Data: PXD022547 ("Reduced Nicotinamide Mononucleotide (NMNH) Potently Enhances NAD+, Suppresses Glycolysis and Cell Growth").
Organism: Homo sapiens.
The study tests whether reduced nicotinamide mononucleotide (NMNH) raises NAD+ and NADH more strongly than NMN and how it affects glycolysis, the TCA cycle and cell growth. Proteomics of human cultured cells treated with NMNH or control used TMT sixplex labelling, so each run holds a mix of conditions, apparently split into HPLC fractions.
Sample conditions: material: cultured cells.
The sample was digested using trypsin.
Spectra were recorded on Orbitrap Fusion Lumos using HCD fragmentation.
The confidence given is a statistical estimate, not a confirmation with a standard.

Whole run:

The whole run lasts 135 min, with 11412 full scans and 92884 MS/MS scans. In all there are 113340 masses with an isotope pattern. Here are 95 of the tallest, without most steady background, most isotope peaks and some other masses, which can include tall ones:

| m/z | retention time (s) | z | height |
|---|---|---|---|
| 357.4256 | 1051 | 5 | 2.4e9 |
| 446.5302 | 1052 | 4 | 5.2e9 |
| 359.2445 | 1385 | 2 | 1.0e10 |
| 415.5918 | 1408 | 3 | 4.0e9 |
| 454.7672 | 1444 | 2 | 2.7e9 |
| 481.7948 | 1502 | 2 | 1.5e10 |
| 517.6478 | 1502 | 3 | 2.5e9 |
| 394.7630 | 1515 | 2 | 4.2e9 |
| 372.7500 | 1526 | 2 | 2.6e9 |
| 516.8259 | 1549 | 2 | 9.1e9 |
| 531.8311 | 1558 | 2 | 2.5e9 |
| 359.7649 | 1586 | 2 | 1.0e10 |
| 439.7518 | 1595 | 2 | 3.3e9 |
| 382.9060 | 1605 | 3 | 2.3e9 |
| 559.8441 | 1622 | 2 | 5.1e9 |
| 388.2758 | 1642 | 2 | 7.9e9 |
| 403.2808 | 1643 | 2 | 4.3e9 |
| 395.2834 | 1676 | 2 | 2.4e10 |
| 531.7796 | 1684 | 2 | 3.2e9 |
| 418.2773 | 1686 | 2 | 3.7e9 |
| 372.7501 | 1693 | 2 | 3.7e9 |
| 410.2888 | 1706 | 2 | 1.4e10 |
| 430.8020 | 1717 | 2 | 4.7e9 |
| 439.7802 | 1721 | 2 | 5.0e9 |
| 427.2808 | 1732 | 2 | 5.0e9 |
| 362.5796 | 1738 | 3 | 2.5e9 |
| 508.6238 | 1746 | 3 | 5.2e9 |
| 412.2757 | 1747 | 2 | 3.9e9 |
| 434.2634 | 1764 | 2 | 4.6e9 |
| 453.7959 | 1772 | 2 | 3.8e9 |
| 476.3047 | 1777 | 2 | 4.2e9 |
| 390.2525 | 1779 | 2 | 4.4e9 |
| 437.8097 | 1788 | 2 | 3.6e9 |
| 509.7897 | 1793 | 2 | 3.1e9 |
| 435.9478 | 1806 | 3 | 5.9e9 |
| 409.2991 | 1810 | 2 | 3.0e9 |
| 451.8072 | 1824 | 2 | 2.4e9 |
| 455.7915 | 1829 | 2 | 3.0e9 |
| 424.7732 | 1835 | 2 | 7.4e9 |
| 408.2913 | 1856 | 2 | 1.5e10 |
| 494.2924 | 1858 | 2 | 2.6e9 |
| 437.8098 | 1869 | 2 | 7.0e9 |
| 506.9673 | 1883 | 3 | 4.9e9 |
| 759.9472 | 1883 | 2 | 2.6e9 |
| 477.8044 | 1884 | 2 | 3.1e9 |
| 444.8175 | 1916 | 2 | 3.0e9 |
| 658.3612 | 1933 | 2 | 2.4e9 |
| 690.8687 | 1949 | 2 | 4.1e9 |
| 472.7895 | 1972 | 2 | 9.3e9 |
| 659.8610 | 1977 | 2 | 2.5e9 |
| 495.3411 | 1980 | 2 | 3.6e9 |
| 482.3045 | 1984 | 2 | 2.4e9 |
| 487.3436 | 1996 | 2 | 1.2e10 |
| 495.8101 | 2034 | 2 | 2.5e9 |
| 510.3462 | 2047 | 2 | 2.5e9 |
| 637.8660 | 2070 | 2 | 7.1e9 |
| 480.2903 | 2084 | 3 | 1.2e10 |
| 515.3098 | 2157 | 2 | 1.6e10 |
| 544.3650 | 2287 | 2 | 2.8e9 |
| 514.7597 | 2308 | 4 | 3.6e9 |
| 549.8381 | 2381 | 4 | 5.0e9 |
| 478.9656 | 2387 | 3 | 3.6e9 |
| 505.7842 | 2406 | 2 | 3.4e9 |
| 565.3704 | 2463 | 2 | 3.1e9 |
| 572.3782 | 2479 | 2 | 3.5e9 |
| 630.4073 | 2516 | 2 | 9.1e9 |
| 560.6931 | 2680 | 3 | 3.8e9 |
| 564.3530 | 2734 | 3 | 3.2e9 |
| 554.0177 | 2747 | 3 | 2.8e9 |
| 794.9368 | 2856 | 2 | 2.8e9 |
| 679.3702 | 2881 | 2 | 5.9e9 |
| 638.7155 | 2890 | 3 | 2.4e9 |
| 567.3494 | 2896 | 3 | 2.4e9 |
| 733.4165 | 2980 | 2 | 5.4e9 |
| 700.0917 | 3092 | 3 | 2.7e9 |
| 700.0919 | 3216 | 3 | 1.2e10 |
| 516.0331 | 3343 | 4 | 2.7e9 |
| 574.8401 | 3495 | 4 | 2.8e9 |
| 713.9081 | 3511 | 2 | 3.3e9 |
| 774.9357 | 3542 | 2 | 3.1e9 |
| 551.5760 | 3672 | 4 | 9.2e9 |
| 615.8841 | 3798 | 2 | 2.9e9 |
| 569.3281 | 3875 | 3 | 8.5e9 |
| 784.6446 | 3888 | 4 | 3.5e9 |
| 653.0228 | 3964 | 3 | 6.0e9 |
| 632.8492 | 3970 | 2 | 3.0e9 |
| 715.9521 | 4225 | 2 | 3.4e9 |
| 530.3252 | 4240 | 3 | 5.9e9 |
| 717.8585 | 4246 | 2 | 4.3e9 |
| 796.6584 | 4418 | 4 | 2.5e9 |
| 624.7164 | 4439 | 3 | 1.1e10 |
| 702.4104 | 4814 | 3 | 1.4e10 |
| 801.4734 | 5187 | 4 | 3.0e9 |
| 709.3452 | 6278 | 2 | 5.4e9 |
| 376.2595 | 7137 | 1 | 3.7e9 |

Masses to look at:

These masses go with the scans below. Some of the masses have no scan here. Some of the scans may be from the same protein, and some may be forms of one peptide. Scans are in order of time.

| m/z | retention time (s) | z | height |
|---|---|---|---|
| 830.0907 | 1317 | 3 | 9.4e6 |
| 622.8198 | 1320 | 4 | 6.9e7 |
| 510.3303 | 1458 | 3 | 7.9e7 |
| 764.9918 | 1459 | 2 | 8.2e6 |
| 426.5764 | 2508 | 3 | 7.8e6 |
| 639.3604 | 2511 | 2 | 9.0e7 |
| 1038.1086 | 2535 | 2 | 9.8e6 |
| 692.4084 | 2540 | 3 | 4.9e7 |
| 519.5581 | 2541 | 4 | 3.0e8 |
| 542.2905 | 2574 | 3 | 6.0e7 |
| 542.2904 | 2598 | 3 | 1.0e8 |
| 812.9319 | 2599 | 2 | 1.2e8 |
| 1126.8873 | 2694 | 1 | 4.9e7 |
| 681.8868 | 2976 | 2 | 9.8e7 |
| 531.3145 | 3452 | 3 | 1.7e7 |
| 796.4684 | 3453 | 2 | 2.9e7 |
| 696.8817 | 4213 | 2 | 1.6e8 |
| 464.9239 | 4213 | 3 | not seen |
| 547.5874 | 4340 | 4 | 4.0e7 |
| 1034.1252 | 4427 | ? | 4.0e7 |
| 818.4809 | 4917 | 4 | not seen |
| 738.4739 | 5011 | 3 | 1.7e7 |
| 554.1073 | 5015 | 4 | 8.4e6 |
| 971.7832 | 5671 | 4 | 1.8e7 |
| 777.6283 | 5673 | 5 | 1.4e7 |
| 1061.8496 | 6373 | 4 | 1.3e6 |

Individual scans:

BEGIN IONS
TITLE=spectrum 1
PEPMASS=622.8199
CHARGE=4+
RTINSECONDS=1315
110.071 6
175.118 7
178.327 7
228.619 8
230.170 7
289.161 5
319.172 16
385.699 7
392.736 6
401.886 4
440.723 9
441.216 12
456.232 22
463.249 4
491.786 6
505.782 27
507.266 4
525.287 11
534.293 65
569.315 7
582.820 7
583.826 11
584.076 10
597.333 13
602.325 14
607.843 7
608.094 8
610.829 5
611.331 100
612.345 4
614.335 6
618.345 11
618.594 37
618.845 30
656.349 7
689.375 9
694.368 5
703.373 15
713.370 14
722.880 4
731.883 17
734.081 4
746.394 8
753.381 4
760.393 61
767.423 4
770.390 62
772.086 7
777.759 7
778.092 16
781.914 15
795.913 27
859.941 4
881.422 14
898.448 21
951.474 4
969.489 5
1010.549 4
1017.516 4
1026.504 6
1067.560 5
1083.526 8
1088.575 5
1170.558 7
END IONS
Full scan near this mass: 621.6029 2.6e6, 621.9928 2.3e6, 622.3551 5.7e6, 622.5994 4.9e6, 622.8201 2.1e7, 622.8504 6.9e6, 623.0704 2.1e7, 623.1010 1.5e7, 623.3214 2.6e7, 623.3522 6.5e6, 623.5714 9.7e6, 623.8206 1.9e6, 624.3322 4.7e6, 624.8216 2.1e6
Hits:
1) (tmt)-AGAGR(me)GAPEGPGPSGGAQGGSIHSGR	0.80
Protein: Sulfiredoxin-1 (SRXN1, Q9BYN0), if the peptide is right
Interpreted peaks: imm. H (110.071); y1 (175.118); y4 2+ (228.619); tag ion (230.170); y3 (319.172); y8 2+ (385.699); b7 2+ (392.736); y9-H2O 2+ (440.723); y9-NH3 2+ (441.216); y4 (456.232); b9 2+ (505.782); b10-H2O 2+ (525.287); b10 2+ (534.293); y5 (569.315); b11 2+ (582.820); b12-H2O 2+ (602.325); b12 2+ (611.331); y6 (656.349); b14-H2O 2+ (694.368); b14 2+ (703.373); y7 (713.370); b15-H2O 2+ (722.880); b15 2+ (731.883); b16 2+ (760.393); y8 (770.390); b17 2+ (795.913); b18 2+ (859.941); y9-NH3 (881.422); y9 (898.448); y10-H2O (951.474); y10 (969.489); b9 (1010.549); y11 (1026.504); y12 (1083.526); y13 (1170.558)

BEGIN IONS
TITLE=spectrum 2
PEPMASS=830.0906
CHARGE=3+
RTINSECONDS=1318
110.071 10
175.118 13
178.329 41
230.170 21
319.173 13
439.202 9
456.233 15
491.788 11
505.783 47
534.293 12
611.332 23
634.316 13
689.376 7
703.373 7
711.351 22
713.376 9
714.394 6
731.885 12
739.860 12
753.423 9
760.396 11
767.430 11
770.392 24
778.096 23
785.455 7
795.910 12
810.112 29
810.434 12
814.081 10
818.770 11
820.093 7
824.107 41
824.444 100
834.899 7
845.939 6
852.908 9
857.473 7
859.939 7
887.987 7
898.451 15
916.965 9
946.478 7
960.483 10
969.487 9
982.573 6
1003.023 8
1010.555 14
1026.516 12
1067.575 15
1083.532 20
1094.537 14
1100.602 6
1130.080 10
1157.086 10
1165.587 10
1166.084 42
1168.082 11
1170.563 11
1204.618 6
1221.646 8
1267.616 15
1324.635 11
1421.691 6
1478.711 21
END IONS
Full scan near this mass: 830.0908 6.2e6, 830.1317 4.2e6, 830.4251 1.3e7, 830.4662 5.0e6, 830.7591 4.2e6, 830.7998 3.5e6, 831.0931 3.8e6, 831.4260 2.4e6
Hits:
1) (tmt)-AGAGR(me)GAPEGPGPSGGAQGGSIHSGR	0.75
Protein: Sulfiredoxin-1 (SRXN1, Q9BYN0), if the peptide is right
Interpreted peaks: imm. H (110.071); y1 (175.118); tag ion (230.170); y3 (319.173); y4-NH3 (439.202); y4 (456.233); b9 2+ (505.783); b10 2+ (534.293); b12 2+ (611.332); y14 2+ (634.316); b14 2+ (703.373); y16 2+ (711.351); y7 (713.376); b15 2+ (731.885); y17 2+ (739.860); b16 2+ (760.396); b7-NH3 (767.430); y8 (770.392); b17 2+ (795.910); y19 2+ (852.908); b18 2+ (859.939); y9 (898.451); b20 2+ (916.965); b21 2+ (960.483); y10 (969.487); b9 (1010.555); y11 (1026.516); b10 (1067.575); y12 (1083.532); y25 2+ (1094.537); y13 (1170.563); b12 (1221.646); y14 (1267.616); y15 (1324.635); y16 (1421.691); y17 (1478.711)

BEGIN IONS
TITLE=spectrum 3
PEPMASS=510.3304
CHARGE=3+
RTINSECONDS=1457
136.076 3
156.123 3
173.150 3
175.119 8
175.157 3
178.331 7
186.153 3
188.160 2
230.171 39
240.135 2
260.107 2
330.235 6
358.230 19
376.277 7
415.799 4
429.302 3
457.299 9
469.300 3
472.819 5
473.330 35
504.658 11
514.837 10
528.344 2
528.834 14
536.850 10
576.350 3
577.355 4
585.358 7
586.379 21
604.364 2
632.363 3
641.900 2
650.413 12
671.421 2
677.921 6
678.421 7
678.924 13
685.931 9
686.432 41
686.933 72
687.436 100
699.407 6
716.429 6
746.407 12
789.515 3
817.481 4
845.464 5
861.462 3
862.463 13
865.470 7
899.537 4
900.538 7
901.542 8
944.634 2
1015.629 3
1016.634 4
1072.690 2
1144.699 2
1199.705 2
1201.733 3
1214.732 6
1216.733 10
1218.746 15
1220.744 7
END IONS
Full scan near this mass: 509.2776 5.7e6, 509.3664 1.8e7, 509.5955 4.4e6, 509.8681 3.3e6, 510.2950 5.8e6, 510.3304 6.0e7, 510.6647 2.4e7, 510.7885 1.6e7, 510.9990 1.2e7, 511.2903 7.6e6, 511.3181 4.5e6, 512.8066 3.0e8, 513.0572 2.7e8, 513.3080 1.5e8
Hits:
1) (tmt)-QVQNK(tmt)PK(tmt)	0.99
Protein: Cell division cycle protein 27 homolog (CDC27, P30260)
Interpreted peaks: tag ion (230.171); a1 (330.235); b1 (358.230); y1 (376.277); y3 2+ (415.799); a2 (429.302); b2 (457.299); y4 2+ (472.819); y2 (473.330); precursor-NH3 3+ (504.658); b5 2+ (528.834); y5 2+ (536.850); b6 2+ (577.355); b3 (585.358); y6 2+ (586.379); b4 (699.407); y4 (944.634); y5 (1072.690)

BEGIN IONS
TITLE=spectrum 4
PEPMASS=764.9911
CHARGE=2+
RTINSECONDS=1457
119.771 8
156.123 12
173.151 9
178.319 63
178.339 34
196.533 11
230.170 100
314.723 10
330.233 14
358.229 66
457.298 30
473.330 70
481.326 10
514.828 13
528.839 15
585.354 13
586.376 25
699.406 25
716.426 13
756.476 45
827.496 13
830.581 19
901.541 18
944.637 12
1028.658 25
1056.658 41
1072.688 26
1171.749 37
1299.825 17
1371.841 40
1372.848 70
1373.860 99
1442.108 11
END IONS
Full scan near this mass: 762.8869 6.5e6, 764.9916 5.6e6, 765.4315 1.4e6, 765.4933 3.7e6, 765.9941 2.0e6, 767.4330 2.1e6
Same neutral mass as scan 3, at another charge and at about the same time. The peaks in common include scan 3's b2, b3, b4, b5 2+, y2, y4, y5 and y6 2+.
Hits:
1) (tmt)-QVQNK(tmt)PK(tmt)	0.99
Protein: Cell division cycle protein 27 homolog (CDC27, P30260)
Interpreted peaks: tag ion (230.170); a1 (330.233); b1 (358.229); b2 (457.298); y2 (473.330); b5 2+ (528.839); b3 (585.354); y6 2+ (586.376); b4 (699.406); precursor-NH3 2+ (756.476); y3 (830.581); y4 (944.637); a5 (1028.658); b5 (1056.658); y5 (1072.688); y6 (1171.749)

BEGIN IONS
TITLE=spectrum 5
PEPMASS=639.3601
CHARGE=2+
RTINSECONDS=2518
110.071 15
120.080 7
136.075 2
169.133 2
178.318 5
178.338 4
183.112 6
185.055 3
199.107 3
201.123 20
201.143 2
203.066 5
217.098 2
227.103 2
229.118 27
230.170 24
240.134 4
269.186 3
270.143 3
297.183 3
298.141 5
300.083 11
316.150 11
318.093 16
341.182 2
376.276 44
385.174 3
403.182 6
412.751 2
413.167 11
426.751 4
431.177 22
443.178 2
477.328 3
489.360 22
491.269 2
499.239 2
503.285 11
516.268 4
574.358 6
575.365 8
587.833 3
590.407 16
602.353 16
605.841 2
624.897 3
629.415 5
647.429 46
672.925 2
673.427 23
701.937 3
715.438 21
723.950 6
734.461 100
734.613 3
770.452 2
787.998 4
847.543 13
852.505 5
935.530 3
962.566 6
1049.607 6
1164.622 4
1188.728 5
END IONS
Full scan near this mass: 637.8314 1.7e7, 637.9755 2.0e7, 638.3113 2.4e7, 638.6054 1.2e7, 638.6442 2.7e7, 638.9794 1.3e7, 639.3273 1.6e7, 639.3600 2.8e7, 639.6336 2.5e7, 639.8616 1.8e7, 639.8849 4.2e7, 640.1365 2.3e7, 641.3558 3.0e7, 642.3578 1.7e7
Hits:
1) LDSSIISEGK(tmt)	0.99
Protein: Cell division cycle protein 27 homolog (CDC27, P30260)
Interpreted peaks: a2 (201.123); b2 (229.118); tag ion (230.170); b3-H2O (298.141); b3 (316.150); y1 (376.276); b4-H2O (385.174); b4 (403.182); b5 (516.268); y7 (962.566); y8 (1049.607); y9 (1164.622)

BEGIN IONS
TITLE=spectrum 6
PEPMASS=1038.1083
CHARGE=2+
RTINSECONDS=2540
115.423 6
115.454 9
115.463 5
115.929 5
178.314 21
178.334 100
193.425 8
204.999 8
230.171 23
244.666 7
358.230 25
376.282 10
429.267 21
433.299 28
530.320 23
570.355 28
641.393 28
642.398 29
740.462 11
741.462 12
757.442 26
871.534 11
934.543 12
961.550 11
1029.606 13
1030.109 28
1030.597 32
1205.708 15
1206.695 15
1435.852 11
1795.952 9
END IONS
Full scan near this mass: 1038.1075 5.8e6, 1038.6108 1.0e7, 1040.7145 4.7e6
Hits:
1) (tmt)-QATINIGTIGHVAHGK(tmt)	0.99
Protein: Eukaryotic translation initiation factor 2 subunit 3 (EIF2S3, P41091) (or a close relative)
Interpreted peaks: tag ion (230.171); b1 (358.230); y1 (376.282); b2 (429.267); y2 (433.299); b3 (530.320); y3 (570.355); y4 (641.393); y5 (740.462); b5 (757.442); y7 (934.543); precursor-NH3 2+ (1029.606); precursor-NH3 2+ isotope (1030.109); y8-NH3 (1030.597); y10 (1205.708)

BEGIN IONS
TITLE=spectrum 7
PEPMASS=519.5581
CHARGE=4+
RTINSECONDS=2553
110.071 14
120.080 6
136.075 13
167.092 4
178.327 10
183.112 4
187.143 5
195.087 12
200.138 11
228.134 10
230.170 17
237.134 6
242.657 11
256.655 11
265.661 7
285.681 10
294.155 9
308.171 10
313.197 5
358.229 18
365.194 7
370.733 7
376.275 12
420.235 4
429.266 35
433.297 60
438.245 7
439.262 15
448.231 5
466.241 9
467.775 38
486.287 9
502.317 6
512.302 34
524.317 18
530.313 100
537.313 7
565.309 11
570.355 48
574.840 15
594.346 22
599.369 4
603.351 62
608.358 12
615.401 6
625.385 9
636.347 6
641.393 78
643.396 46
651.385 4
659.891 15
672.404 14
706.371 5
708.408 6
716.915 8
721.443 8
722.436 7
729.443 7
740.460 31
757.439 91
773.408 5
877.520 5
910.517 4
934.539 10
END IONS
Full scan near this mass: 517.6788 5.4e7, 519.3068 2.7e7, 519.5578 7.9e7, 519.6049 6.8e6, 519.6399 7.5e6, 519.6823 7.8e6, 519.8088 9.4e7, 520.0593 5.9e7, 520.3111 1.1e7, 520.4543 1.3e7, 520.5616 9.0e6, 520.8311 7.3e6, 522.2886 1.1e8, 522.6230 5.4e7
The same neutral mass as scan 6, in a different charge state and at about the same time. Recurring here: that scan's b3, b5, y1, y2, y3, y4, y5 and y7.
Hits:
1) (tmt)-QATINIGTIGHVAHGK(tmt)	0.99
Protein: Eukaryotic translation initiation factor 2 subunit 3 (EIF2S3, P41091) (or a close relative)
Interpreted peaks: imm. H (110.071); int(GH-CO) (167.092); int(GH) (195.087); int(IN-CO) (200.138); int(IN) (228.134); tag ion (230.170); int(HV) (237.134); y3 2+ (285.681); int(GHV) (294.155); int(IGH) (308.171); b1 (358.229); int(GHVA) (365.194); y5 2+ (370.733); y1 (376.275); b2 (429.266); y2 (433.297); y6 2+ (439.262); y7 2+ (467.775); a3 (502.317); b3-H2O (512.302); y8 2+ (524.317); b3 (530.313); y3 (570.355); y9 2+ (574.840); y10-H2O 2+ (594.346); y10 2+ (603.351); a4 (615.401); b4-H2O (625.385); y4 (641.393); b4 (643.396); y11-NH3 2+ (651.385); y11 2+ (659.891); y12 2+ (716.915); a5 (729.443); y5 (740.460); b5 (757.439); y6 (877.520); b7-NH3 (910.517); y7 (934.539)

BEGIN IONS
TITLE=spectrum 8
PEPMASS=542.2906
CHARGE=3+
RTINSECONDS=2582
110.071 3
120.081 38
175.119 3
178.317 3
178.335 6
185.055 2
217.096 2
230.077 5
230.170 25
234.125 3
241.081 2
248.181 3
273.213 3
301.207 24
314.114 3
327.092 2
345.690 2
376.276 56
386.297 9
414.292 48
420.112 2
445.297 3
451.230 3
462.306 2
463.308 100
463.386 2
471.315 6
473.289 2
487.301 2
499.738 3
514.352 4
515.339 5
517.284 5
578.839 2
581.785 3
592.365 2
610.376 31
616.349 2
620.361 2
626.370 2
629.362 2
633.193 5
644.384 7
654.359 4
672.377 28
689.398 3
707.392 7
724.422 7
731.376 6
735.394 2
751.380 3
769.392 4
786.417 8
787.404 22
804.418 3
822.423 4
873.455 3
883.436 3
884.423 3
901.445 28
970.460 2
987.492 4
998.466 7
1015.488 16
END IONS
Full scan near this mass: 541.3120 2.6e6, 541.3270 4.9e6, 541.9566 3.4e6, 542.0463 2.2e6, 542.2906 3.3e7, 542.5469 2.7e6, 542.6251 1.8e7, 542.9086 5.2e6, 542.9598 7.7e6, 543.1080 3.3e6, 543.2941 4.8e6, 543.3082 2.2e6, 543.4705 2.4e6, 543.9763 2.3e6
Hits:
1) (tmt)-AIEENN(deam)NFSK(tmt)	0.50
2) (tmt)-AIEEN(deam)NNFSK(tmt)	0.35
3) (tmt)-ALEEN(deam)NNFSK(tmt)	0.15
Protein: Stathmin (STMN1, P16949) (or a close relative)
Interpreted peaks (first sequence): imm. F (120.081); int(NN(deam)) (230.077); tag ion (230.170); a1 (273.213); b1 (301.207); y1 (376.276); a2 (386.297); b2 (414.292); y2-H2O (445.297); y2 (463.308); a3 (515.339); y3-H2O (592.365); y3 (610.376); a4 (644.384); b4 (672.377); y4-NH3 (707.392); y4 (724.422); b5-NH3 (769.392); b5 (786.417); y5-NH3 (822.423); a6 (873.455); b6-H2O (883.436); b6-NH3 (884.423); b6 (901.445); a7 (987.492); b7-NH3 (998.466); b7 (1015.488)

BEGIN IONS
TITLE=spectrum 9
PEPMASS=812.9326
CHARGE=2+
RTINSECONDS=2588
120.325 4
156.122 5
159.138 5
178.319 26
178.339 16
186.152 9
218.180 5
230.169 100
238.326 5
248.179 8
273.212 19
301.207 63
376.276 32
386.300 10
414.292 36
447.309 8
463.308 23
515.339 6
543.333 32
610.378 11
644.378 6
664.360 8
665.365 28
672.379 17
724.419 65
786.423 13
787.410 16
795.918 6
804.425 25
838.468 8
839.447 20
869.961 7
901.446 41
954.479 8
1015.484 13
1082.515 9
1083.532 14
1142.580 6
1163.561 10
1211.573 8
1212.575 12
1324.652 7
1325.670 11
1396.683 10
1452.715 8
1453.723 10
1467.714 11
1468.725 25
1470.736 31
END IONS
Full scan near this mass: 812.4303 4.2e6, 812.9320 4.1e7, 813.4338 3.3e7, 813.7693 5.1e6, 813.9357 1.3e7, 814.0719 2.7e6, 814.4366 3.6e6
Hits:
1) (tmt)-AIEENN(deam)NFSK(tmt)	0.70
2) (tmt)-ALEENN(deam)NFSK(tmt)	0.25
Protein: Stathmin (STMN1, P16949) (or a close relative)
Interpreted peaks (first sequence): tag ion (230.169); a1 (273.212); b1 (301.207); y1 (376.276); a2 (386.300); b2 (414.292); y2 (463.308); a3 (515.339); b3 (543.333); y3 (610.378); a4 (644.378); b4 (672.379); y4 (724.419); b5 (786.423); precursor-NH3 2+ (804.425); y5 (839.447); b6 (901.446); b7 (1015.484); y8 (1211.573); y8 isotope (1212.575); y9 (1324.652)

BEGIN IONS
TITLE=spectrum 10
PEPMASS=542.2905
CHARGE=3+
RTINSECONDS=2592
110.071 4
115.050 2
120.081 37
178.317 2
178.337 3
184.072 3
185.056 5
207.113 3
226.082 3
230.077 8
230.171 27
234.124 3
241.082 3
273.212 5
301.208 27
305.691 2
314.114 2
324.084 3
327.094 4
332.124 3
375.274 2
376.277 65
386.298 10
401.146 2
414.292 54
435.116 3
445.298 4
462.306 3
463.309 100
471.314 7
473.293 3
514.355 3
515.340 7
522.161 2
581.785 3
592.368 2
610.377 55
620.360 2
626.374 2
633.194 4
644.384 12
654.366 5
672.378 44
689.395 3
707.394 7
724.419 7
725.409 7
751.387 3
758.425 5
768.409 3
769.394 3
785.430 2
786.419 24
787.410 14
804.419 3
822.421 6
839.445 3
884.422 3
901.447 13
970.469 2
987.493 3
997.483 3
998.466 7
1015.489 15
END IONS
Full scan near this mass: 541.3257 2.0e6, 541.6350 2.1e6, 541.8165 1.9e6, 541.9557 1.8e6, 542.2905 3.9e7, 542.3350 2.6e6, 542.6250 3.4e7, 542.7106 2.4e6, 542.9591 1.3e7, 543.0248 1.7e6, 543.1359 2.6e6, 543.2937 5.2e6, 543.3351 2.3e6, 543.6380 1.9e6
Hits:
1) (tmt)-AIEENN(deam)NFSK(tmt)	0.70
2) (tmt)-ALEENN(deam)NFSK(tmt)	0.25
Protein: Stathmin (STMN1, P16949) (or a close relative)
Interpreted peaks (first sequence): imm. F (120.081); int(NN(deam)) (230.077); tag ion (230.171); a1 (273.212); b1 (301.208); y3 2+ (305.691); y1 (376.277); a2 (386.298); b2 (414.292); y2-H2O (445.298); y2 (463.309); a3 (515.340); y3-H2O (592.368); y3 (610.377); a4 (644.384); b4-H2O (654.366); b4 (672.378); y4-NH3 (707.394); y4 (724.419); a5 (758.425); b5-H2O (768.409); b5-NH3 (769.394); b5 (786.419); y5-NH3 (822.421); y5 (839.445); b6-NH3 (884.422); b6 (901.447); a7 (987.493); b7-H2O (997.483); b7-NH3 (998.466); b7 (1015.489)

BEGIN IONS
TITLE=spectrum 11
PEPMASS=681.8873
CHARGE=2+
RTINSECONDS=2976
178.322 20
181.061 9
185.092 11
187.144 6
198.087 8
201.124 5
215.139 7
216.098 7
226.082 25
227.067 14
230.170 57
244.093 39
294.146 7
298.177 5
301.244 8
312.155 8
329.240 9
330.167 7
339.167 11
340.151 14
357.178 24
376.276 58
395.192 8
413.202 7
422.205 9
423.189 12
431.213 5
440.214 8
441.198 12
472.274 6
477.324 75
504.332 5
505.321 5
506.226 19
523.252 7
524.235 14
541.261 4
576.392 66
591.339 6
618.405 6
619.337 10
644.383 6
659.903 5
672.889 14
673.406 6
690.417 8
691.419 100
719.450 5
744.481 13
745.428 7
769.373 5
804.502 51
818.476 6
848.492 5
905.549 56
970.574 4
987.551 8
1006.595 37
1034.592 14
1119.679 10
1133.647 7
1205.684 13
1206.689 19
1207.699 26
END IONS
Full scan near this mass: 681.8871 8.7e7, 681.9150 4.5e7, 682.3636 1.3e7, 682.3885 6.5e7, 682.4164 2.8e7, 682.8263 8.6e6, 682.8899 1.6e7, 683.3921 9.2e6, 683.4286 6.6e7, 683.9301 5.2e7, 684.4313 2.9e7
Hits:
1) QDLTTLDVTK(tmt)	0.99
Protein: Eukaryotic translation initiation factor 2 subunit 3 (EIF2S3, P41091) (or a close relative)
Interpreted peaks: int(LT-CO) (187.144); int(VT) (201.124); int(LT) (215.139); a2 (216.098); b2-H2O (226.082); b2-NH3 (227.067); tag ion (230.170); b2 (244.093); int(DLT-H2O) (312.155); int(DLT) (330.167); b3-H2O (339.167); b3-NH3 (340.151); b3 (357.178); y1 (376.276); int(DLTT) (431.213); b4-H2O (440.214); b4-NH3 (441.198); y2 (477.324); b5-H2O (541.261); y3 (576.392); precursor-H2O 2+ (672.889); y4-H2O (673.406); y4 (691.419); b7-H2O (769.373); y5 (804.502); y6 (905.549); y7 (1006.595); y8 (1119.679)

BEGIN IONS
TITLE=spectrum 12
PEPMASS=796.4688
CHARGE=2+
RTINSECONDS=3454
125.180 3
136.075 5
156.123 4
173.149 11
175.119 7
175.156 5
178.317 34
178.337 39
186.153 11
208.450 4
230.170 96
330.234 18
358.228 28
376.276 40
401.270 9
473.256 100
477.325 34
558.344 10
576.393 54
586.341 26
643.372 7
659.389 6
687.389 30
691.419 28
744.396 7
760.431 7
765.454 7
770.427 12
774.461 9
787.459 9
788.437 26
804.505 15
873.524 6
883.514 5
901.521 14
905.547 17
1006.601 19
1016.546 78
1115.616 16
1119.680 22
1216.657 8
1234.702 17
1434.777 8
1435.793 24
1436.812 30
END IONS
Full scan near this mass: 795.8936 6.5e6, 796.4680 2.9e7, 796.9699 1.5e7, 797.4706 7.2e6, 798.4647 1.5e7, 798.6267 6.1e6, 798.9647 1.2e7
Against scan 11, this peptide measures about 229.16 Da heavier. Shared peaks include that scan's y1, y2, y3, y4, y5, y6, y7 and y8. Shifted by that mass: scan 11's b2 to 473.256, b3 to 586.341.
Hits:
1) (tmt)-QDLTTLDVTK(tmt)	0.99
Protein: Eukaryotic translation initiation factor 2 subunit 3 (EIF2S3, P41091) (or a close relative)
Interpreted peaks: tag ion (230.170); a1 (330.234); b1 (358.228); y1 (376.276); b2 (473.256); y2 (477.325); a3 (558.344); y3 (576.393); b3 (586.341); a4 (659.389); b4 (687.389); y4 (691.419); b5-H2O (770.427); precursor-H2O 2+ (787.459); b5 (788.437); y5 (804.505); a6 (873.524); b6-H2O (883.514); b6 (901.521); y6 (905.547); y7 (1006.601); b7 (1016.546); b8 (1115.616); y8 (1119.680); b9 (1216.657); y9 (1234.702)

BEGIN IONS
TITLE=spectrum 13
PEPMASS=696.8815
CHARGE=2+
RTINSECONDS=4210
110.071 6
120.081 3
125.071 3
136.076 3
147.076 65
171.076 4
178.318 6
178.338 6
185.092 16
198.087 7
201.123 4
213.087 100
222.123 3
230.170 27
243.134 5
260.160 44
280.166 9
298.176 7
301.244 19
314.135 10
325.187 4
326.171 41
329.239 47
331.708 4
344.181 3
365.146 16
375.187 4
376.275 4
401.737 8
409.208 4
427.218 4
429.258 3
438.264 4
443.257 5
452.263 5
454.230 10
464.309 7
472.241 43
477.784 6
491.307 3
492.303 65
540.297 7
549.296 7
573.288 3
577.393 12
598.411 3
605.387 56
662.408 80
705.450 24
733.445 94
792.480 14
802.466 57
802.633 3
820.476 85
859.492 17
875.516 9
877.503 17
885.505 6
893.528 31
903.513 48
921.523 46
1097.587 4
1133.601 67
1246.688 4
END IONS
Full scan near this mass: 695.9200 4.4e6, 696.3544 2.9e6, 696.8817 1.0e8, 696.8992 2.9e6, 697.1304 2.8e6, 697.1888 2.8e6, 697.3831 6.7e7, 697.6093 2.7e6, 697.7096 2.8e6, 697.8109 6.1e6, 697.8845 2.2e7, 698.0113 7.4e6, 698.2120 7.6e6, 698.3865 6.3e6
Hits:
1) (tmt)-VYLGASTPDLQ	0.99
Protein: Sulfiredoxin-1 (SRXN1, Q9BYN0)
Interpreted peaks: imm. Y (136.076); y1 (147.076); int(PD-CO) (185.092); int(PD) (213.087); tag ion (230.170); y2-NH3 (243.134); y2 (260.160); a1 (301.244); int(TPD) (314.135); int(PDL) (326.171); b1 (329.239); y3 (375.187); int(TPDL) (427.218); y4-H2O (454.230); a2 (464.309); y4 (472.241); b2 (492.303); y5 (573.288); a3 (577.393); b3 (605.387); b4 (662.408); a5 (705.450); b5 (733.445); a6 (792.480); b6-H2O (802.466); b6 (820.476); a7 (893.528); b7-H2O (903.513); b7 (921.523); b9 (1133.601); b10 (1246.688)

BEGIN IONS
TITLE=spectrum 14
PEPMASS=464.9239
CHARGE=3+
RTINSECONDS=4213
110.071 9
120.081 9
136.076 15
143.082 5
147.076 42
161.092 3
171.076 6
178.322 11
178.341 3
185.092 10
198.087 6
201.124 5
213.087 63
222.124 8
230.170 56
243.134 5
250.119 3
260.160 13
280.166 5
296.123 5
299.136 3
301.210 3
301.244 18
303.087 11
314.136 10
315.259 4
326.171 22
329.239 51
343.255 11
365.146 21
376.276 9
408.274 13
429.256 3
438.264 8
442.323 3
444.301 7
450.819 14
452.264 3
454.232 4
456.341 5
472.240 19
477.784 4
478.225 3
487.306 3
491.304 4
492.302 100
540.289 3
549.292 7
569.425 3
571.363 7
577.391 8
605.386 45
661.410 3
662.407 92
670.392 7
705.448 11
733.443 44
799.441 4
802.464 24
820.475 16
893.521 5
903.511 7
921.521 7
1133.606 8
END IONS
Same neutral mass as scan 13, at another charge and at about the same time. Shared peaks include that scan's b4, b5, b6, b7, b9, y1, y2 and y4.
Hits:
1) (tmt)-VYLGASTPDLQ	0.99
Protein: Sulfiredoxin-1 (SRXN1, Q9BYN0)
Interpreted peaks: imm. Y (136.076); y1 (147.076); int(PD-CO) (185.092); int(PD) (213.087); tag ion (230.170); y2-NH3 (243.134); y2 (260.160); int(TPD-H2O) (296.123); a1 (301.244); int(TPD) (314.136); int(PDL) (326.171); b1 (329.239); y4-H2O (454.232); y4 (472.240); b2 (492.302); a3 (577.391); b3 (605.386); b4 (662.407); a5 (705.448); b5 (733.443); b6-H2O (802.464); b6 (820.475); b7-H2O (903.511); b7 (921.521); b9 (1133.606)

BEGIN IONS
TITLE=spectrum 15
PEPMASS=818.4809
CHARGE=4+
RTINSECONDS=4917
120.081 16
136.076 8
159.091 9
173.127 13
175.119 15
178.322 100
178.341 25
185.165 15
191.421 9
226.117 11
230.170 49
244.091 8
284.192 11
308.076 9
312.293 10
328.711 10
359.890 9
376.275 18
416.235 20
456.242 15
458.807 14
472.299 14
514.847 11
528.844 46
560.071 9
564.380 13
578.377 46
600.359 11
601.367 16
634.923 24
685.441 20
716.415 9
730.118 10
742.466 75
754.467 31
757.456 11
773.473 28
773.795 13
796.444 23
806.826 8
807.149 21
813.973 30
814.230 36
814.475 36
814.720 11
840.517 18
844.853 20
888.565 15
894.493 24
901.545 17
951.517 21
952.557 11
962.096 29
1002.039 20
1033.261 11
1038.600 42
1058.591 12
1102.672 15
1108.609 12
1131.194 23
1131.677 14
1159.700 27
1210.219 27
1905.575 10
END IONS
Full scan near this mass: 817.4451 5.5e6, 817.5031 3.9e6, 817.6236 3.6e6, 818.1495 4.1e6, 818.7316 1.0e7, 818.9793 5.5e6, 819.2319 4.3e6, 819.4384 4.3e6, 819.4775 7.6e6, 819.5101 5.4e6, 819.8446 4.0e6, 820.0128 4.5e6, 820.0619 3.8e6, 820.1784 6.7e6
Hits:
1) (tmt)-ADLGK(tmt)IVLTNPVC(cam)TEVGEK(tmt)IALSR	0.99
Protein: Eukaryotic translation initiation factor 2 subunit 3 (EIF2S3, P41091) (or a close relative)
Interpreted peaks: y1 (175.119); tag ion (230.170); b2 (416.235); y6 2+ (458.807); b5 2+ (472.299); b6 2+ (528.844); b7 2+ (578.377); y9 2+ (601.367); b8 2+ (634.923); b9 2+ (685.441); y11 2+ (716.415); b10 2+ (742.466); y12 2+ (796.444); precursor-H2O 4+ (813.973); precursor-NH3 4+ (814.230); precursor-NH3 4+ isotope (814.475); precursor-NH3 4+ 2nd isotope (814.720); b12 2+ (840.517); y14 2+ (894.493); y15 2+ (951.517); y22 3+ (952.557); y16 2+ (1002.039); y17 2+ (1058.591); y8 (1102.672)

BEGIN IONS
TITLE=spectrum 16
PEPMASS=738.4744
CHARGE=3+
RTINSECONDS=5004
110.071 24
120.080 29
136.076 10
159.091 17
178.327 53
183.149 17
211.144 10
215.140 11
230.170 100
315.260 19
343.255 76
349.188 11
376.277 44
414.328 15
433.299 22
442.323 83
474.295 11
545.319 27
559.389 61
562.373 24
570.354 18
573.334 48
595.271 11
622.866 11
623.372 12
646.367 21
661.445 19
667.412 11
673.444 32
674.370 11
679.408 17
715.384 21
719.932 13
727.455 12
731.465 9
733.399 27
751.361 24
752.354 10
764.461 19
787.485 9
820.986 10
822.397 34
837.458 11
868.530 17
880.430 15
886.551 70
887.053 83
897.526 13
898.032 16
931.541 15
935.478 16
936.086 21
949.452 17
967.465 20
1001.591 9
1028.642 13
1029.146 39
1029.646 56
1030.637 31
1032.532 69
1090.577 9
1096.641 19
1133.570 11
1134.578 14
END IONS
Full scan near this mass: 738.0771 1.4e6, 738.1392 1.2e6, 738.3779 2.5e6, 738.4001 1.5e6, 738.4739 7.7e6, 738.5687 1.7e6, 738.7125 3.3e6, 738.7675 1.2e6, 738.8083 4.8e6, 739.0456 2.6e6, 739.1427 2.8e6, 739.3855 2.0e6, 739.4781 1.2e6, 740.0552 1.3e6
Hits:
1) (tmt)-LVPTLDLDK(tmt)VVSVK(tmt)	0.99
Protein: Ubiquitin-like modifier-activating enzyme ATG7 (ATG7, O95352)
Interpreted peaks: tag ion (230.170); a1 (315.260); b1 (343.255); y1 (376.277); a2 (414.328); b2 (442.323); y6 2+ (559.389); y3 (562.373); y4 (661.445); y8 2+ (673.444); b9 2+ (727.455); b6 (868.530); y12 2+ (886.551); y12 2+ isotope (887.053); y13 2+ (936.086); b8 (1096.641)

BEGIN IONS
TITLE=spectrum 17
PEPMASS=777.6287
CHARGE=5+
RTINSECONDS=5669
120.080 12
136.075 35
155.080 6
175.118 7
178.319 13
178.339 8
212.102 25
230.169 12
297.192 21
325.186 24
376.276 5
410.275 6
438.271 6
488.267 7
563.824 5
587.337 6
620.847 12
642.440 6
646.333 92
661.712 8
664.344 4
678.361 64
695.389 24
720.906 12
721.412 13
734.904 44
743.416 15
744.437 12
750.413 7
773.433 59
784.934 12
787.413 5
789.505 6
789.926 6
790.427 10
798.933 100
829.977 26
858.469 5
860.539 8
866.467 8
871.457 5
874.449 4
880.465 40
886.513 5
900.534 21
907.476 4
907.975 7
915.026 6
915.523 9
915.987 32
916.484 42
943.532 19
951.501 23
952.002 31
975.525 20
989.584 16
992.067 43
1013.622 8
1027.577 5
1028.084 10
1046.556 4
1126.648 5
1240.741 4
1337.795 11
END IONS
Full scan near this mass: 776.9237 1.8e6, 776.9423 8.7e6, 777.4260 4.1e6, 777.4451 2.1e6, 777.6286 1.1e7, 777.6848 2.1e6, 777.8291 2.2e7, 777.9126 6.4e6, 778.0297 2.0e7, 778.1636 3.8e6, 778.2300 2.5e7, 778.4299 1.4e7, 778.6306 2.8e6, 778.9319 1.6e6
Hits:
1) (tmt)-IVSLFAEHNDLQYAAPGGLIGVGTK(tmt)IDPTLC(cam)R	0.99
Protein: Eukaryotic translation initiation factor 2 subunit 3 (EIF2S3, P41091) (or a close relative)
Interpreted peaks: imm. F (120.080); imm. Y (136.075); int(PG) (155.080); y1 (175.118); int(PGG) (212.102); tag ion (230.169); int(PGGL) (325.186); int(PGGLI) (438.271); b8 2+ (563.824); b9 2+ (620.847); b4 (642.440); y5 (646.333); y17 3+ (661.712); b10 2+ (678.361); y10 2+ (695.389); b11 2+ (734.904); y12 2+ (773.433); b5 (789.505); b12-H2O 2+ (789.926); b12-NH3 2+ (790.427); b12 2+ (798.933); y13 2+ (829.977); b6 (860.539); b13-H2O 2+ (871.457); y7 (874.449); b13 2+ (880.465); y14 2+ (886.513); b14-NH3 2+ (907.476); b14-NH3 2+ isotope (907.975); y15 2+ (915.026); y15 2+ isotope (915.523); b14 2+ (915.987); b14 2+ isotope (916.484); y16 2+ (943.532); b15 2+ (951.501); b15 2+ isotope (952.002); b7 (989.584); y17 2+ (992.067); y18 2+ (1027.577); y18 2+ isotope (1028.084); b8 (1126.648)

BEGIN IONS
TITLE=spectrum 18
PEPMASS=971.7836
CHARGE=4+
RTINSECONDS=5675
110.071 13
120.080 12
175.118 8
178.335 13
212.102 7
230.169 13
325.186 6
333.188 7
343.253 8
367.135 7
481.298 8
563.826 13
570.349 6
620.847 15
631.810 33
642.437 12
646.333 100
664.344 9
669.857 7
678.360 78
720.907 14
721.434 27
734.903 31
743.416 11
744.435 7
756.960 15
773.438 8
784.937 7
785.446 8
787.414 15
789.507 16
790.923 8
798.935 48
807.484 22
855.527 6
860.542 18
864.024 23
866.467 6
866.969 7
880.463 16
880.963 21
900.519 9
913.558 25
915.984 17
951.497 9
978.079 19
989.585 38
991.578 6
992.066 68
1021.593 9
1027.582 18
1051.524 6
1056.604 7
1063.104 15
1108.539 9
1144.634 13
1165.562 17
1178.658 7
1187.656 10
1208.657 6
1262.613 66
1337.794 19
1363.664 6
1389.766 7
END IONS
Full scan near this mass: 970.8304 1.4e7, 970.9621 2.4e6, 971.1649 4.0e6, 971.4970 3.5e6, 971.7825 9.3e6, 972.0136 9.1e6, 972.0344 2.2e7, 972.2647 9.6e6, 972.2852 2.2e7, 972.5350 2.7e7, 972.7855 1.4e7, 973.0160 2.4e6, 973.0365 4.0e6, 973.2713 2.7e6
The same neutral mass as scan 17, at another charge and at about the same time. Shared peaks include scan 17's b13 2+, b14 2+, b15 2+, y1, y5, y12 2+, y17 2+ and y18 2+.
Hits:
1) (tmt)-IVSLFAEHNDLQYAAPGGLIGVGTK(tmt)IDPTLC(cam)R	0.99
Protein: Eukaryotic translation initiation factor 2 subunit 3 (EIF2S3, P41091) (or a close relative)
Interpreted peaks: imm. H (110.071); imm. F (120.080); y1 (175.118); int(PGG) (212.102); tag ion (230.169); int(PGGL) (325.186); b1 (343.253); int(HND) (367.135); b8 2+ (563.826); b9 2+ (620.847); b4 (642.437); y5 (646.333); b10 2+ (678.360); b11 2+ (734.903); y12 2+ (773.438); b5 (789.507); b12 2+ (798.935); b6 (860.542); b13 2+ (880.463); b13 2+ isotope (880.963); b14 2+ (915.984); b15 2+ (951.497); b7 (989.585); y17 2+ (992.066); y18 2+ (1027.582); y19 2+ (1063.104); y20 2+ (1144.634); y21 2+ (1208.657); y10 (1389.766)
Probably co-isolated: (tmt)-SGNVAELALK(tmt)ATLVESSTSGFTPGGGGSSVSMIASR, 4+, precursor 971.77. Ions: y3 (333.188); y6 (664.344); b6 (787.414); y11 (1051.524); y12 (1108.539); y13 (1165.562); y14 (1262.613); y15 (1363.664)

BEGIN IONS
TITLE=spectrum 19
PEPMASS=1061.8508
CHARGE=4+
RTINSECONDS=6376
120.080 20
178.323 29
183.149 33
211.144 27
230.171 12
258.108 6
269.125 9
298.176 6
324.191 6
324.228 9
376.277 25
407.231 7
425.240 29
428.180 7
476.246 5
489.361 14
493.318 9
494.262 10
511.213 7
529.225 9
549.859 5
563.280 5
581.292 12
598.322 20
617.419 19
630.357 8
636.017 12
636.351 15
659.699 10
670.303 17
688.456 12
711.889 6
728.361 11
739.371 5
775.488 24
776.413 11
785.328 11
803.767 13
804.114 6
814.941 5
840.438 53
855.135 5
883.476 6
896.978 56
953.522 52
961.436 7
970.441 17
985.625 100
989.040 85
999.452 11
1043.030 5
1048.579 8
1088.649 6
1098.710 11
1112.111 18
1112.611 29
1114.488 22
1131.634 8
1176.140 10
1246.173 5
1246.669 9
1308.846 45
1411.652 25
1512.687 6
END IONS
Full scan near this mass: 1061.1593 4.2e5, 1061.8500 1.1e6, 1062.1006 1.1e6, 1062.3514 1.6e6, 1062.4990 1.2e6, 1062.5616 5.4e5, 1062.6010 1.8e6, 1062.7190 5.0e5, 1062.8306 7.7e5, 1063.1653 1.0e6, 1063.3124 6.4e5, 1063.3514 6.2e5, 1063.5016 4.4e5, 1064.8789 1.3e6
Hits:
1) (tmt)-ESQAK(tmt)EQYEQILAFVQGTVAEGAPIIPISAQLK(tmt)	0.99
Protein: Eukaryotic translation initiation factor 2 subunit 3 (EIF2S3, P41091)
Interpreted peaks: imm. F (120.080); int(PI-CO) (183.149); int(PI) (211.144); tag ion (230.171); int(EQ) (258.108); int(PIS) (298.176); int(PII) (324.228); y1 (376.277); y2 (489.361); y7 2+ (493.318); y8 2+ (549.859); y3 (617.419); b7 2+ (630.357); y4 (688.456); b8 2+ (711.889); y5 (775.488); b9 2+ (776.413); b10 2+ (840.438); b11 2+ (896.978); b12 2+ (953.522); y7 (985.625); b13 2+ (989.040); y8 (1098.710); b15 2+ (1112.111); b15 2+ isotope (1112.611); b6 (1131.634); b16 2+ (1176.140); b18-H2O 2+ (1246.173); b18-NH3 2+ (1246.669); y10 (1308.846)

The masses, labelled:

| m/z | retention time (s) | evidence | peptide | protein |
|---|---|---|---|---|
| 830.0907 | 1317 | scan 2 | (tmt)-AGAGR(me)GAPEGPGPSGGAQGGSIHSGR (uncertain) | SRXN1, if the peptide is right |
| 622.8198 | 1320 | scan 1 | (tmt)-AGAGR(me)GAPEGPGPSGGAQGGSIHSGR (uncertain) | SRXN1, if the peptide is right |
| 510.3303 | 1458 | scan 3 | (tmt)-QVQNK(tmt)PK(tmt) | CDC27 |
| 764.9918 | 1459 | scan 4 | (tmt)-QVQNK(tmt)PK(tmt) | CDC27 |
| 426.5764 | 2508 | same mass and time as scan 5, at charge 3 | LDSSIISEGK(tmt) | CDC27 |
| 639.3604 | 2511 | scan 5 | LDSSIISEGK(tmt) | CDC27 |
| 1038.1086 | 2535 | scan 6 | (tmt)-QATINIGTIGHVAHGK(tmt) | EIF2S3 (or a close relative) |
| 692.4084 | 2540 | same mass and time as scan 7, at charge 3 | (tmt)-QATINIGTIGHVAHGK(tmt) | EIF2S3 (or a close relative) |
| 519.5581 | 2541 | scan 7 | (tmt)-QATINIGTIGHVAHGK(tmt) | EIF2S3 (or a close relative) |
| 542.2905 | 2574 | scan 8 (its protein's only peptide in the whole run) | (tmt)-AIEENN(deam)NFSK(tmt) (site uncertain) | STMN1 (or a close relative) (rests on one peptide) |
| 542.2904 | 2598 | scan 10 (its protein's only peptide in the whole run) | (tmt)-AIEENN(deam)NFSK(tmt) (I or L uncertain) | STMN1 (or a close relative) (rests on one peptide) |
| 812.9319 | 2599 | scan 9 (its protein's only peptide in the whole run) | (tmt)-AIEENN(deam)NFSK(tmt) (I or L uncertain) | STMN1 (or a close relative) (rests on one peptide) |
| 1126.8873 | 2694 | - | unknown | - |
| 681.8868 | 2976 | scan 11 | QDLTTLDVTK(tmt) | EIF2S3 (or a close relative) |
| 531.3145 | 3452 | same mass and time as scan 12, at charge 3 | (tmt)-QDLTTLDVTK(tmt) | EIF2S3 (or a close relative) |
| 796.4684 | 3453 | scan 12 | (tmt)-QDLTTLDVTK(tmt) | EIF2S3 (or a close relative) |
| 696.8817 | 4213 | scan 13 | (tmt)-VYLGASTPDLQ | SRXN1 |
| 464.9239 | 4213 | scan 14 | (tmt)-VYLGASTPDLQ | SRXN1 |
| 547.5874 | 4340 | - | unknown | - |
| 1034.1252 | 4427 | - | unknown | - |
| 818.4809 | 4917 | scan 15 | (tmt)-ADLGK(tmt)IVLTNPVC(cam)TEVGEK(tmt)IALSR | EIF2S3 (or a close relative) |
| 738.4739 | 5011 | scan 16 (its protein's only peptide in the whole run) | (tmt)-LVPTLDLDK(tmt)VVSVK(tmt) | ATG7 (rests on one peptide) |
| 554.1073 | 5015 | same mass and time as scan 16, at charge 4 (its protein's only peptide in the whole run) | (tmt)-LVPTLDLDK(tmt)VVSVK(tmt) | ATG7 (rests on one peptide) |
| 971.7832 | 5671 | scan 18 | (tmt)-IVSLFAEHNDLQYAAPGGLIGVGTK(tmt)IDPTLC(cam)R | EIF2S3 (or a close relative) |
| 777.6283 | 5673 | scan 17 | (tmt)-IVSLFAEHNDLQYAAPGGLIGVGTK(tmt)IDPTLC(cam)R | EIF2S3 (or a close relative) |
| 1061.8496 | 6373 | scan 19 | (tmt)-ESQAK(tmt)EQYEQILAFVQGTVAEGAPIIPISAQLK(tmt) | EIF2S3 |

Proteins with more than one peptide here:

- Scans 3, 4 and 5: 2 peptides of Cell division cycle protein 27 homolog (CDC27, P30260). These scans cover residues 257-263 and 432-441 of its 824 residues.
- Scans 6, 7, 11, 12, 15, 17, 18 and 19: 5 peptides of Eukaryotic translation initiation factor 2 subunit 3 (EIF2S3, P41091). These scans cover residues 18-27, 39-54, 197-229, 318-349 and 422-445 of its 472 residues. 4 of the peptides could also come from a close relative.